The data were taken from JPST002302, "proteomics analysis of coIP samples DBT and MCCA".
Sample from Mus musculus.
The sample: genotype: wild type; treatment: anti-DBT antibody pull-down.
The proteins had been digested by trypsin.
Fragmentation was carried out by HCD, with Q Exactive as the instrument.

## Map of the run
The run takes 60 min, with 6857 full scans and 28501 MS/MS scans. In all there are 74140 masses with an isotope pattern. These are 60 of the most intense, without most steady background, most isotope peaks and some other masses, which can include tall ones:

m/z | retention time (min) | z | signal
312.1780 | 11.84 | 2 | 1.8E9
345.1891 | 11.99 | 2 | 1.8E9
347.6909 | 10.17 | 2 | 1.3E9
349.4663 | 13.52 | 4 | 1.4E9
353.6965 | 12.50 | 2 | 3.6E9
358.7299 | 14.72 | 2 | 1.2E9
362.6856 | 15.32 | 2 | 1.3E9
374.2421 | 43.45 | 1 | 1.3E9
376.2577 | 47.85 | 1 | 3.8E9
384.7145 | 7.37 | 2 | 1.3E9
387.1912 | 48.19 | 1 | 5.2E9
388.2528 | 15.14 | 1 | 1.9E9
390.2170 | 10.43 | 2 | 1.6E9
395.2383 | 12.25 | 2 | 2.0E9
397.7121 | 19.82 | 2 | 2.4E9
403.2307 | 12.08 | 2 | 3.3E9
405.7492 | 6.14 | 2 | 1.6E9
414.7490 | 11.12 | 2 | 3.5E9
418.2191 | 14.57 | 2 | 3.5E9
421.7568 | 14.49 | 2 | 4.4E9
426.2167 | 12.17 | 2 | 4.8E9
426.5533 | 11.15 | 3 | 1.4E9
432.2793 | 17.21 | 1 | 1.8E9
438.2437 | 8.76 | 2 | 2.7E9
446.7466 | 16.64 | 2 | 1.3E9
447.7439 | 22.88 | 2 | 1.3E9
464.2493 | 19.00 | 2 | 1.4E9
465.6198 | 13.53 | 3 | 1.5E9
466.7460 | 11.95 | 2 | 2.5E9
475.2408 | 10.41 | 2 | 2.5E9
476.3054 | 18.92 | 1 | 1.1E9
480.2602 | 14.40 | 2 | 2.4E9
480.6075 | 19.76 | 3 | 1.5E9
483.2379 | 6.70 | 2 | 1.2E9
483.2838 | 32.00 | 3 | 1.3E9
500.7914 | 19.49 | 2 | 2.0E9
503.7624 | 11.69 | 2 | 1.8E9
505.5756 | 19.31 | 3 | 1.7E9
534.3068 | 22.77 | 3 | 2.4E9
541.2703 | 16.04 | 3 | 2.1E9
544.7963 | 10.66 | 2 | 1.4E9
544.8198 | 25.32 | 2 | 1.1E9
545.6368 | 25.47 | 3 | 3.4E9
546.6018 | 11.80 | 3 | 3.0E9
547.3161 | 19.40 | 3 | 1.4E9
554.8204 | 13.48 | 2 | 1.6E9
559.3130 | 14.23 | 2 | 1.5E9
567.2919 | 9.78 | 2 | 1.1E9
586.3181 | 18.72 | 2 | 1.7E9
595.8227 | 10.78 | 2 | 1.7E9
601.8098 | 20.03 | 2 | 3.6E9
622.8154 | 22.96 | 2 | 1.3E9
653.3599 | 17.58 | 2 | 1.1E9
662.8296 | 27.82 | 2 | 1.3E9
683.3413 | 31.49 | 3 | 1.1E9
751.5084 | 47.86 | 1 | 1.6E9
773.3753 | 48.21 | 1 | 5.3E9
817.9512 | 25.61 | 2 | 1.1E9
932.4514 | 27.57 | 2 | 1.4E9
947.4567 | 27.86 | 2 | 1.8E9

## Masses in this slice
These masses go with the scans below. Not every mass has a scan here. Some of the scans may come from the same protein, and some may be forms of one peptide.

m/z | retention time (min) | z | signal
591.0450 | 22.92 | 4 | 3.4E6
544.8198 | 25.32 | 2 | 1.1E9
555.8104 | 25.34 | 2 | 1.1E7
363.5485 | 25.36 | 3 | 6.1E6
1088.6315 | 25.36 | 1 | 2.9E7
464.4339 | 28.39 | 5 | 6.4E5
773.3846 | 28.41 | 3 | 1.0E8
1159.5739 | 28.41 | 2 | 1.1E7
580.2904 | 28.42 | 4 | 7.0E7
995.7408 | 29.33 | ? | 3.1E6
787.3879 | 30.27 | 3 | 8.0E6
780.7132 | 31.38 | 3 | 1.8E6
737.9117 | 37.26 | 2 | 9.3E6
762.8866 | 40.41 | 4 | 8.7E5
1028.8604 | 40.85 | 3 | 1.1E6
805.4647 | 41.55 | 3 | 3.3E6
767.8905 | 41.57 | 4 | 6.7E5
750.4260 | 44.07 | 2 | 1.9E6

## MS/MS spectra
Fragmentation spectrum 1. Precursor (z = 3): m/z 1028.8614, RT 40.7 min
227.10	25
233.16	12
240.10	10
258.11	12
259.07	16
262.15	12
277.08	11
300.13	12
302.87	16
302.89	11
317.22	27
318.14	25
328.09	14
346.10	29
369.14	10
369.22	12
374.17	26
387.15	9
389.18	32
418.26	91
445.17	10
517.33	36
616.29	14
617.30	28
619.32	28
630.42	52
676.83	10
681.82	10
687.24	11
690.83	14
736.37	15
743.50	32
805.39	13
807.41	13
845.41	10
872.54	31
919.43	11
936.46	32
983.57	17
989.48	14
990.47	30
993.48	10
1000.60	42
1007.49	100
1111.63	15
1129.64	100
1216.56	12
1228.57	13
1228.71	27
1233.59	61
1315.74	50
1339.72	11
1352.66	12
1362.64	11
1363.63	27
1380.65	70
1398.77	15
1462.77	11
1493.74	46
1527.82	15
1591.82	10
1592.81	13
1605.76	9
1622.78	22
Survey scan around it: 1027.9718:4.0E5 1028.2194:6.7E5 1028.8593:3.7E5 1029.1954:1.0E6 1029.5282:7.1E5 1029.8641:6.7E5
Peptide matches:
  [Acetyl]-QFAPIHAEAPEFIEM[Oxidation]SVEQEILVTGIK 75%
From: ATP synthase F(1) complex catalytic subunit beta, mitochondrial (Atp5f1b, P56480), if the peptide is right
Fragment ions:
227.10: internal-PE
240.10: internal-EQ-H2O
258.11: internal-EQ
259.07: internal-EM[Oxidation]-H2O
277.08: internal-EM[Oxidation]
300.13: b2-H2O
317.22: y3
318.14: b2
369.14: internal-EQE-H2O
374.17: internal-PEF
387.15: internal-EQE
389.18: b3
418.26: y4
517.33: y5
616.29: internal-PEFIE
617.30: b11++
619.32: internal-PIHAEA
630.42: y6
681.82: b12-H2O++
690.83: b12++
736.37: b6
743.50: y7
807.41: b7
872.54: y8
919.43: b8-NH3
936.46: b8
983.57: y9-NH3
989.48: b9-H2O
990.47: b9-NH3
1000.60: y9
1007.49: b9
1111.63: y10-H2O
1129.64: y10
1216.56: b11-NH3
1228.71: y11
1233.59: b11
1315.74: y12
1352.66: a12
1362.64: b12-H2O
1363.63: b12-NH3
1380.65: b12
1398.77: y13-CH4SO
1462.77: y13
1493.74: b13
1527.82: y14-CH4SO
1591.82: y14
1605.76: b14-NH3
1622.78: b14

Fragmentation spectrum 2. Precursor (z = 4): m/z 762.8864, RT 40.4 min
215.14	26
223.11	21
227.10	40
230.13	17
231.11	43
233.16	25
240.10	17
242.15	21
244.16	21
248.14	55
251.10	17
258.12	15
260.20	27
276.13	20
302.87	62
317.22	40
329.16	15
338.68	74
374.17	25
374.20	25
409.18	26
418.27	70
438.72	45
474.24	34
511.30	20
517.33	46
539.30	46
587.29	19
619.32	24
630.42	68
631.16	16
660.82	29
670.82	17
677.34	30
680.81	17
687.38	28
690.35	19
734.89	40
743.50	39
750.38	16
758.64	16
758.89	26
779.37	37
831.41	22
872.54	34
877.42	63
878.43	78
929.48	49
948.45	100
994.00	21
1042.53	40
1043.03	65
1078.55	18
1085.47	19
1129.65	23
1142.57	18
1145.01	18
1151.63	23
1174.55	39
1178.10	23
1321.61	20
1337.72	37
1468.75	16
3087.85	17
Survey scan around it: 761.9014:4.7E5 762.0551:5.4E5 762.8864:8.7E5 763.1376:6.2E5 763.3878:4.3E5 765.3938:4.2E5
Peptide matches:
  QFAPIHAEAPEFIEMSVEQEILVTGIK and a sodium ion in place of a proton (+21.982 Da), position not fixed by the fragments 90%
From: ATP synthase F(1) complex catalytic subunit beta, mitochondrial (Atp5f1b, P56480)
Fragment ions:
227.10: internal-PE
248.14: a2
258.12: b2-H2O
260.20: y2
276.13: b2
317.22: y3
329.16: b3-H2O
338.68: b6-H2O++
374.17: internal-PEF
374.20: b7-H2O++
409.18: internal-HAEA
418.27: y4
438.72: b8-H2O++
474.24: b9-H2O++
517.33: y5
539.30: b5-H2O
587.29: b11-H2O++
619.32: internal-PIHAEA
630.42: y6
660.82: b12-H2O++
677.34: b6-NH3
734.89: y13++
743.50: y7
758.64: p-NH3++++
758.89: p-NH3++++ 13C
831.41: y22+++
872.54: y8
877.42: b8-NH3
929.48: y16++
948.45: b9-NH3
994.00: y17++
1042.53: y18++
1043.03: y18++ 13C
1142.57: y20++
1145.01: b20-NH3++
1151.63: y10
1174.55: b11-NH3
1178.10: y21++
1321.61: b12-NH3
1337.72: y12
1468.75: y13

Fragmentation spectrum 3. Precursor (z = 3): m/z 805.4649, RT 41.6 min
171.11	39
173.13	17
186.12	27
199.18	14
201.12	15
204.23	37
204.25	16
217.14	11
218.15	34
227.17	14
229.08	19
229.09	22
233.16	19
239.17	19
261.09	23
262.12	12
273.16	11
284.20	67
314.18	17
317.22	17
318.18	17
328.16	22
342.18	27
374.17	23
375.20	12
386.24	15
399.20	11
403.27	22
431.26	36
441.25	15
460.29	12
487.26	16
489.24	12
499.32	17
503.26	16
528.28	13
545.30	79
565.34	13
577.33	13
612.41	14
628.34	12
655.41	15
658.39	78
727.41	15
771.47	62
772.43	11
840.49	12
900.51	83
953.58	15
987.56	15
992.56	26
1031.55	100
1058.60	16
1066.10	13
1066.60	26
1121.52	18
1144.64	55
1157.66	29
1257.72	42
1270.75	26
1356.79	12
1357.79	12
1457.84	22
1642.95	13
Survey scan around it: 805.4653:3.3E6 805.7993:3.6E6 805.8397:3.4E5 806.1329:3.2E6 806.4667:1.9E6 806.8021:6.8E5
Peptide matches:
  IGLFGGAGVGKTVLIMELINNVAK 99%
From: ATP synthase F(1) complex catalytic subunit beta, mitochondrial (Atp5f1b, P56480)
Fragment ions:
171.11: b2
186.12: internal-GK
199.18: internal-LI-CO
201.12: y2-NH3
218.15: y2
227.17: internal-LI
229.09: internal-NN
261.09: internal-ME
262.12: internal-FGG
284.20: b3
317.22: y3
318.18: internal-GLF
328.16: internal-NNV
342.18: internal-INN
374.17: internal-IME
375.20: internal-GLFG
386.24: y7++
399.20: internal-NNVA
403.27: a4
431.26: b4
441.25: internal-INNV
487.26: internal-LIME
528.28: y5-NH3
545.30: b6
658.39: y6
771.47: y7
772.43: b9
900.51: y8
992.56: b20++
1031.55: y9
1058.60: b12
1066.10: y21++
1066.60: y21++ 13C
1144.64: y10
1157.66: b13
1257.72: y11
1270.75: b14
1356.79: y12
1357.79: y12 13C
1457.84: y13
1642.95: y15

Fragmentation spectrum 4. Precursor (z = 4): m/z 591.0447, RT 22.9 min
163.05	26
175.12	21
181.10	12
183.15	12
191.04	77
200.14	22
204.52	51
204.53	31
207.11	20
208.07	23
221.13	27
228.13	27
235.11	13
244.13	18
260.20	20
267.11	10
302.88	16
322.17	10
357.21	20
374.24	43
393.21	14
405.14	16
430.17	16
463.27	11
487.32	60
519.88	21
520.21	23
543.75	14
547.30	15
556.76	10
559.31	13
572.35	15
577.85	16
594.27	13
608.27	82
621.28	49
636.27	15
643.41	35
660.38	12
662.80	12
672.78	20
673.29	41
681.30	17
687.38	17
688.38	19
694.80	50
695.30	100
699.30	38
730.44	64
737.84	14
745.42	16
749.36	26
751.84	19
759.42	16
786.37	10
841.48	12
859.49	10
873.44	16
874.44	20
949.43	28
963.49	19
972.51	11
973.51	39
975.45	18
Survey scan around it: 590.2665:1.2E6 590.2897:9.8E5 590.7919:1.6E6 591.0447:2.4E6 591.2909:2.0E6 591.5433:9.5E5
Peptide matches: none found

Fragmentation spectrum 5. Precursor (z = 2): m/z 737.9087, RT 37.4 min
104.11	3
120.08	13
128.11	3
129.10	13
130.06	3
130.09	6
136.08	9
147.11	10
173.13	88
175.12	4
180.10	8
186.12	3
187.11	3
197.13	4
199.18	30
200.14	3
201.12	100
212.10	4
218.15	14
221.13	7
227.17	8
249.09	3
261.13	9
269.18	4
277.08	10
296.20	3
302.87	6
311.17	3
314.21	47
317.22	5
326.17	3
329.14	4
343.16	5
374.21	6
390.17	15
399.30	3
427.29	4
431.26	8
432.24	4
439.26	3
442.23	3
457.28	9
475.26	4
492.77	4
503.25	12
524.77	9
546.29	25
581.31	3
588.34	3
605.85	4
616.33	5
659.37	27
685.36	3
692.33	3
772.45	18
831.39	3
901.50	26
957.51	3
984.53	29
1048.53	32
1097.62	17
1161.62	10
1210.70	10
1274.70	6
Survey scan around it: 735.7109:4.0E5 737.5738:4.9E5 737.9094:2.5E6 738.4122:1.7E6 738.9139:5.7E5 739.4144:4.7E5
Peptide matches:
  TVLIM[Oxidation]ELIN[Deamidated]NVAK 65%
  TVLIM[Oxidation]ELINN[Deamidated]VAK 35%
The peaks do not settle the modification site.
From: ATP synthase F(1) complex catalytic subunit beta, mitochondrial (Atp5f1b, P56480)
Fragment ions for the leading candidate:
129.10: y1-H2O
130.09: y1-NH3
147.11: y1
173.13: a2
199.18: internal-LI-CO
200.14: y2-H2O
201.12: b2
218.15: y2
227.17: internal-LI
249.09: internal-M[Oxidation]E-CO
261.13: internal-IM[Oxidation]
277.08: internal-M[Oxidation]E
296.20: b3-H2O
314.21: b3
317.22: y3
329.14: internal-N[Deamidated]NV
343.16: internal-IN[Deamidated]N
374.21: internal-LIM[Oxidation]
390.17: internal-IM[Oxidation]E
399.30: a4
427.29: b4
431.26: y4
442.23: internal-IN[Deamidated]NV
492.77: y9-CH4SO++
503.25: internal-LIM[Oxidation]E
524.77: y9++
546.29: y5
581.31: y10++
659.37: y6
685.36: b6-H2O
772.45: y7
901.50: y8
984.53: y9-CH4SO
1048.53: y9
1097.62: y10-CH4SO
1161.62: y10
1210.70: y11-CH4SO
1274.70: y11

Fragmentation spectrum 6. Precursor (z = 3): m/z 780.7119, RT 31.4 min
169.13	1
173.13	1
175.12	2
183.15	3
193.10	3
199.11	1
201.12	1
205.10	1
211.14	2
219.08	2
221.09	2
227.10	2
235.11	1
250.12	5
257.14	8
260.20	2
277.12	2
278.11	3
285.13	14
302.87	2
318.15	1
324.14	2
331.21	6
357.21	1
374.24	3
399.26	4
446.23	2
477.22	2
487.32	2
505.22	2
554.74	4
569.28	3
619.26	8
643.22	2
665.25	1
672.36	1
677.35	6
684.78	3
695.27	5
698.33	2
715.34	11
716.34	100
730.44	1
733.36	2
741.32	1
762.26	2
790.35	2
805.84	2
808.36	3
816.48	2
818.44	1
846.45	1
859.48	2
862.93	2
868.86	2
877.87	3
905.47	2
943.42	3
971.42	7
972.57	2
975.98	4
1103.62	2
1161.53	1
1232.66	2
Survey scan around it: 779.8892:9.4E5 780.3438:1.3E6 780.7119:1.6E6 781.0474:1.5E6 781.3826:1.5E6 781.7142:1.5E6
Peptide matches:
  TREGNDLYHEMIESGVINLK and a sodium ion in place of a proton (+21.982 Da), position not fixed by the fragments 90%
From: ATP synthase F(1) complex catalytic subunit beta, mitochondrial (Atp5f1b, P56480)
Fragment ions:
205.10: b3++
260.20: y2
357.21: y3-NH3
374.24: y3
487.32: y4
554.74: b9++
619.26: b10++
684.78: b11++
695.27: b6
730.44: y7
741.32: b12++
790.35: b7-H2O
805.84: b13++
808.36: b7
859.48: y8
868.86: b15-H2O++
877.87: b15++
943.42: a8
971.42: b8
972.57: y9
1103.62: y10
1232.66: y11

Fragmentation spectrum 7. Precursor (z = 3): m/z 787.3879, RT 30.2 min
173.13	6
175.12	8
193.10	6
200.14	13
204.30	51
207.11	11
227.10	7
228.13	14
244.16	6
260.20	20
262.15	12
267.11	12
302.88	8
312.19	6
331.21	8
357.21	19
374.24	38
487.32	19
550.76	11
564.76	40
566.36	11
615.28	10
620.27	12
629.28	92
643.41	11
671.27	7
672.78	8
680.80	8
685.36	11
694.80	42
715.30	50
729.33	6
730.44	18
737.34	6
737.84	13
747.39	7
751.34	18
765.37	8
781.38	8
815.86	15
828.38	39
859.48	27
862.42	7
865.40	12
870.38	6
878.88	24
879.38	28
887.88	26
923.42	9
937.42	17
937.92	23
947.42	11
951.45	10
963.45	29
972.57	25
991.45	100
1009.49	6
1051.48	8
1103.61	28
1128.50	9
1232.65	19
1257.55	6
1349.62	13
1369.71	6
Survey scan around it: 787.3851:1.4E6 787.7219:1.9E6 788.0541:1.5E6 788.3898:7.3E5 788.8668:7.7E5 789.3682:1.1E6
Relative to scan 6, this peptide measures about 20.03 Da heavier. Recurring here: scan 6's y2, y3, y4, y7, y8, y9, y10 and y11. Shifted by that mass, divided by the ion's charge: scan 6's b6 to 715.30, b7 to 828.38, b8 to 991.45, b9++ to 564.76, b10++ to 629.28.
Peptide matches:
  [Acetyl]-TREGNDLYHEMIESGVINLK 55%
From: ATP synthase F(1) complex catalytic subunit beta, mitochondrial (Atp5f1b, P56480), if the peptide is right
Fragment ions:
200.14: internal-IN-CO
228.13: internal-IN
244.16: y4++
260.20: y2
267.11: internal-HE
357.21: y3-NH3
374.24: y3
487.32: y4
564.76: b9++
620.27: b10-H2O++
629.28: b10++
643.41: y6
685.36: y12++
694.80: b11++
715.30: b6
730.44: y7
751.34: b12++
781.38: p-H2O+++
815.86: b13++
828.38: b7
859.48: y8
878.88: b15-H2O++
879.38: b15-H2O++ 13C
887.88: b15++
937.42: b16++
937.92: b16++ 13C
963.45: a8
972.57: y9
991.45: b8
1103.61: y10
1128.50: b9
1232.65: y11
1257.55: b10
1369.71: y12

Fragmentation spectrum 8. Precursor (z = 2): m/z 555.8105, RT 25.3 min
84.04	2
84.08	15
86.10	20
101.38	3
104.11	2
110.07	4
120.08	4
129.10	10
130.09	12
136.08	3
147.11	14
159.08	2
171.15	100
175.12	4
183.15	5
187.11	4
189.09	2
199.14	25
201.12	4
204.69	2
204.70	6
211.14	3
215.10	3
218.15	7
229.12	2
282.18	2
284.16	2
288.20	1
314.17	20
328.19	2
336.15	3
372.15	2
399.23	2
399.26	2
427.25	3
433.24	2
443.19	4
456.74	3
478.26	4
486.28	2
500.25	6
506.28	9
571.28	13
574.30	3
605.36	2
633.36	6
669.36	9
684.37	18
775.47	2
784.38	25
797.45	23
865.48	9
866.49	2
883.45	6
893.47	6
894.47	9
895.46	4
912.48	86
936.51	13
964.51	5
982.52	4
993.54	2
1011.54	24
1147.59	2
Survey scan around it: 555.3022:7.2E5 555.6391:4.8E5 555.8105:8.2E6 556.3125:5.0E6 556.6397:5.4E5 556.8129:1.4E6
Peptide matches: no confident match

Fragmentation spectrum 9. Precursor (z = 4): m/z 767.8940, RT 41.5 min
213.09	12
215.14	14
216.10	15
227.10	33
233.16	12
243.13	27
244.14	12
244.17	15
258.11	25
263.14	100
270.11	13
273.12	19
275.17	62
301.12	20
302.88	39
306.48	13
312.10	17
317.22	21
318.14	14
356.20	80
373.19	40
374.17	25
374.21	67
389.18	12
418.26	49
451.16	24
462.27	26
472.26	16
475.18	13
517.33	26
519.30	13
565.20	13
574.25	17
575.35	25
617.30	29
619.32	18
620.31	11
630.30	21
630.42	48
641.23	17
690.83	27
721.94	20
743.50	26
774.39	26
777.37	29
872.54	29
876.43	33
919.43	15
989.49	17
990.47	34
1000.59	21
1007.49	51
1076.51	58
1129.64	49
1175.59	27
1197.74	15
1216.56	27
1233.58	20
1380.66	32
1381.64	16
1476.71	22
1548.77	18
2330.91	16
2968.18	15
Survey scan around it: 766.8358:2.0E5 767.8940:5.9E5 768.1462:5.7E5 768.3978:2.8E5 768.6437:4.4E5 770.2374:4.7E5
Peptide matches:
  [Acetyl]-QFAPIHAEAPEFIEMSVEQEILVTGIK 45%
From: ATP synthase F(1) complex catalytic subunit beta, mitochondrial (Atp5f1b, P56480), if the peptide is right
Fragment ions:
301.12: b2-NH3
317.22: y3
318.14: b2
374.17: internal-PEF
389.18: b3
418.26: y4
517.33: y5
617.30: b11++
619.32: internal-PIHAEA
630.42: y6
690.83: b12++
743.50: y7
872.54: y8
919.43: b8-NH3
989.49: b9-H2O
990.47: b9-NH3
1000.59: y9
1007.49: b9
1129.64: y10
1216.56: b11-NH3
1233.58: b11
1380.66: b12
1476.71: b13-NH3

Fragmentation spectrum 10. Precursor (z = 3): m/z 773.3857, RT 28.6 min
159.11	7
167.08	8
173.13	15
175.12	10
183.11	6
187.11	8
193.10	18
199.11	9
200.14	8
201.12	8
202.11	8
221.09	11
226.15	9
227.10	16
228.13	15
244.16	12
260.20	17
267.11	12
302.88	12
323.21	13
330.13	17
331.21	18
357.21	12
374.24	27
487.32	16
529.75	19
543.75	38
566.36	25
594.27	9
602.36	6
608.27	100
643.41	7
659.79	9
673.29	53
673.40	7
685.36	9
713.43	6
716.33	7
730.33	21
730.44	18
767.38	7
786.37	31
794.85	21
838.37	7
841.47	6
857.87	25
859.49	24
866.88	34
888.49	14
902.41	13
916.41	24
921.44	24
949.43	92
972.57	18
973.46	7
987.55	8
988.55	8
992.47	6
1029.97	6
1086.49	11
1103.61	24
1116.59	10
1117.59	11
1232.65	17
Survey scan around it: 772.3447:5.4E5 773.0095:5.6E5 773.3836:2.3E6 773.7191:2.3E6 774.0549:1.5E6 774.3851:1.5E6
Relative to scan 6, the neutral mass is about 21.98 Da lighter. The peaks in common include scan 6's y2, y3, y4, y7, y8, y9, y10 and y11. Moved by the same mass, divided by the ion's charge: scan 6's b6 to 673.29, b7 to 786.37, b8 to 949.43, b9++ to 543.75, b10++ to 608.27.
Peptide matches:
  TREGNDLYHEMIESGVINLK 99%
From: ATP synthase F(1) complex catalytic subunit beta, mitochondrial (Atp5f1b, P56480)
Fragment ions:
200.14: internal-IN-CO
228.13: internal-IN
244.16: y4++
260.20: y2
267.11: internal-HE
357.21: y3-NH3
374.24: y3
487.32: y4
543.75: b9++
608.27: b10++
643.41: y6
673.29: b6
685.36: y12++
730.33: b12++
730.44: y7
767.38: p-H2O+++
786.37: b7
794.85: b13++
838.37: b14++
841.47: y8-H2O
857.87: b15-H2O++
859.49: y8
866.88: b15++
916.41: b16++
921.44: a8
949.43: b8
972.57: y9
1029.97: b18++
1086.49: b9
1103.61: y10
1232.65: y11

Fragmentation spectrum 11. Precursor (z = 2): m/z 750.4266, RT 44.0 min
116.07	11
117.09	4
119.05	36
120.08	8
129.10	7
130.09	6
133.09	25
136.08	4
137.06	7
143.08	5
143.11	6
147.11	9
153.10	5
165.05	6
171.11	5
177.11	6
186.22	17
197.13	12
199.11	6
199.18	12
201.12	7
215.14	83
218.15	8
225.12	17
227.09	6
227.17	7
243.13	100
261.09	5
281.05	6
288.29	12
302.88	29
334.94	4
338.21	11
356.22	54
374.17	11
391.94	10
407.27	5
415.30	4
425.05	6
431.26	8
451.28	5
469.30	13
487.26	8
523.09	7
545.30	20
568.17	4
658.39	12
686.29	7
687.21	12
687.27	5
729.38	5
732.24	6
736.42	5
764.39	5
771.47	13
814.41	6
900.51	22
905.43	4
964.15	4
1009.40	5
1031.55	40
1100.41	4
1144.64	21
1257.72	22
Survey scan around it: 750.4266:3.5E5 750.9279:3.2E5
Against scan 3, this peptide measures about 914.53 Da lighter. Shared peaks include scan 3's y2, y6, y7, y8, y9, y10 and y11. Shifted by that mass: scan 3's b13 to 243.13 (b2 here), b14 to 356.22 (b3 here).
Peptide matches:
  [Acetyl]-TVLIMELINNVAK 80%
From: ATP synthase F(1) complex catalytic subunit beta, mitochondrial (Atp5f1b, P56480), if the peptide is right
Fragment ions:
116.07: a1
129.10: y1-H2O
130.09: y1-NH3
147.11: y1
171.11: internal-VA
199.18: internal-LI-CO
201.12: y2-NH3
215.14: a2
218.15: y2
225.12: b2-H2O
227.17: internal-LI
243.13: b2
261.09: internal-ME
338.21: b3-H2O
356.22: b3
374.17: internal-IME
431.26: y4
469.30: b4
487.26: internal-LIME
545.30: y5
658.39: y6
729.38: b6
771.47: y7
900.51: y8
1031.55: y9
1144.64: y10
1257.72: y11

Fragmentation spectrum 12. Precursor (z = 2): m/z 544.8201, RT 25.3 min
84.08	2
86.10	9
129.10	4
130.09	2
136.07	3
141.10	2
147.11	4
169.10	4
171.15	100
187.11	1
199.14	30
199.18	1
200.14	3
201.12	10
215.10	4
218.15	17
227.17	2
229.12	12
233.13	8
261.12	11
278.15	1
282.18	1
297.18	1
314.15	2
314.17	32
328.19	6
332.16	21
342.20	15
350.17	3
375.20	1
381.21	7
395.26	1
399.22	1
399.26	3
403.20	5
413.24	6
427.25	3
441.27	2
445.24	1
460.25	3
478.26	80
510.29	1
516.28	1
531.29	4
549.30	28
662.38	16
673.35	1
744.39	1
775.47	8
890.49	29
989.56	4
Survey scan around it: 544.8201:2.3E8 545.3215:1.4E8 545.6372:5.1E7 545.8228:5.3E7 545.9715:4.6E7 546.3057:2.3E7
Peptide matches:
  VVDLLAPYAK 99%
From: ATP synthase F(1) complex catalytic subunit beta, mitochondrial (Atp5f1b, P56480)
Fragment ions:
84.08: imm K-NH3
86.10: imm L/I
129.10: y1-H2O
130.09: y1-NH3
136.07: imm Y
141.10: internal-AP-CO
147.11: y1
169.10: internal-AP
171.15: a2
187.11: internal-VD-CO
199.14: b2
199.18: internal-LL-CO
200.14: y2-H2O
201.12: y2-NH3
215.10: internal-VD
218.15: y2
227.17: internal-LL
229.12: internal-DL
233.13: internal-PY-CO
261.12: internal-PY
282.18: internal-LAP
314.17: b3
328.19: internal-VDL
332.16: internal-APY
342.20: internal-DLL
381.21: y3
395.26: internal-LLAP
399.26: a4
403.20: internal-APYA
413.24: internal-DLLA
427.25: b4
441.27: internal-VDLL
445.24: internal-LAPY
460.25: y4-H2O
478.26: y4
549.30: y5
662.38: y6
775.47: y7
890.49: y8
989.56: y9

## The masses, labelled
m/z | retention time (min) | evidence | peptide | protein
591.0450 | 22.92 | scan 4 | unassigned | -
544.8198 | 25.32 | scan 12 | VVDLLAPYAK | Atp5f1b
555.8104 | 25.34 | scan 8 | unassigned | -
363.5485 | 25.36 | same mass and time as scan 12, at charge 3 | VVDLLAPYAK | Atp5f1b
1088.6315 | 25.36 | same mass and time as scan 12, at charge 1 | VVDLLAPYAK | Atp5f1b
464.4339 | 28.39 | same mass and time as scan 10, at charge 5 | TREGNDLYHEMIESGVINLK | Atp5f1b
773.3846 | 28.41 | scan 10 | TREGNDLYHEMIESGVINLK | Atp5f1b
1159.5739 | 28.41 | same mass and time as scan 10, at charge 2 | TREGNDLYHEMIESGVINLK | Atp5f1b
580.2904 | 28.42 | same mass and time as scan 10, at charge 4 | TREGNDLYHEMIESGVINLK | Atp5f1b
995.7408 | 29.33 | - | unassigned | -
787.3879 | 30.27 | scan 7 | [Acetyl]-TREGNDLYHEMIESGVINLK (uncertain) | Atp5f1b, if the peptide is right
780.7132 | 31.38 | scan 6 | TREGNDLYHEMIESGVINLK, carrying a sodium ion in place of a proton (+21.982 Da) at an undetermined site | Atp5f1b
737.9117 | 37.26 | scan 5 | TVLIM[Oxidation]ELIN[Deamidated]NVAK (site uncertain) | Atp5f1b
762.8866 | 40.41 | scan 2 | QFAPIHAEAPEFIEMSVEQEILVTGIK + a sodium ion in place of a proton (+21.982 Da) (site open) | Atp5f1b
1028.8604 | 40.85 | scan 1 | [Acetyl]-QFAPIHAEAPEFIEM[Oxidation]SVEQEILVTGIK (uncertain) | Atp5f1b, if the peptide is right
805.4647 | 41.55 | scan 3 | IGLFGGAGVGKTVLIMELINNVAK | Atp5f1b
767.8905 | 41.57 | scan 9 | [Acetyl]-QFAPIHAEAPEFIEMSVEQEILVTGIK (only a guess) | Atp5f1b, if the peptide is right
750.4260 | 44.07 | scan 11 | [Acetyl]-TVLIMELINNVAK (uncertain) | Atp5f1b, if the peptide is right

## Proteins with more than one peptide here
- Scans 2, 3, 5, 6, 10 and 12: 5 peptides of ATP synthase F(1) complex catalytic subunit beta, mitochondrial (Atp5f1b, P56480). These scans cover residues 162-198, 202-225 and 240-259 of its 529 residues. Scans 1, 7, 9 and 11 may belong here too.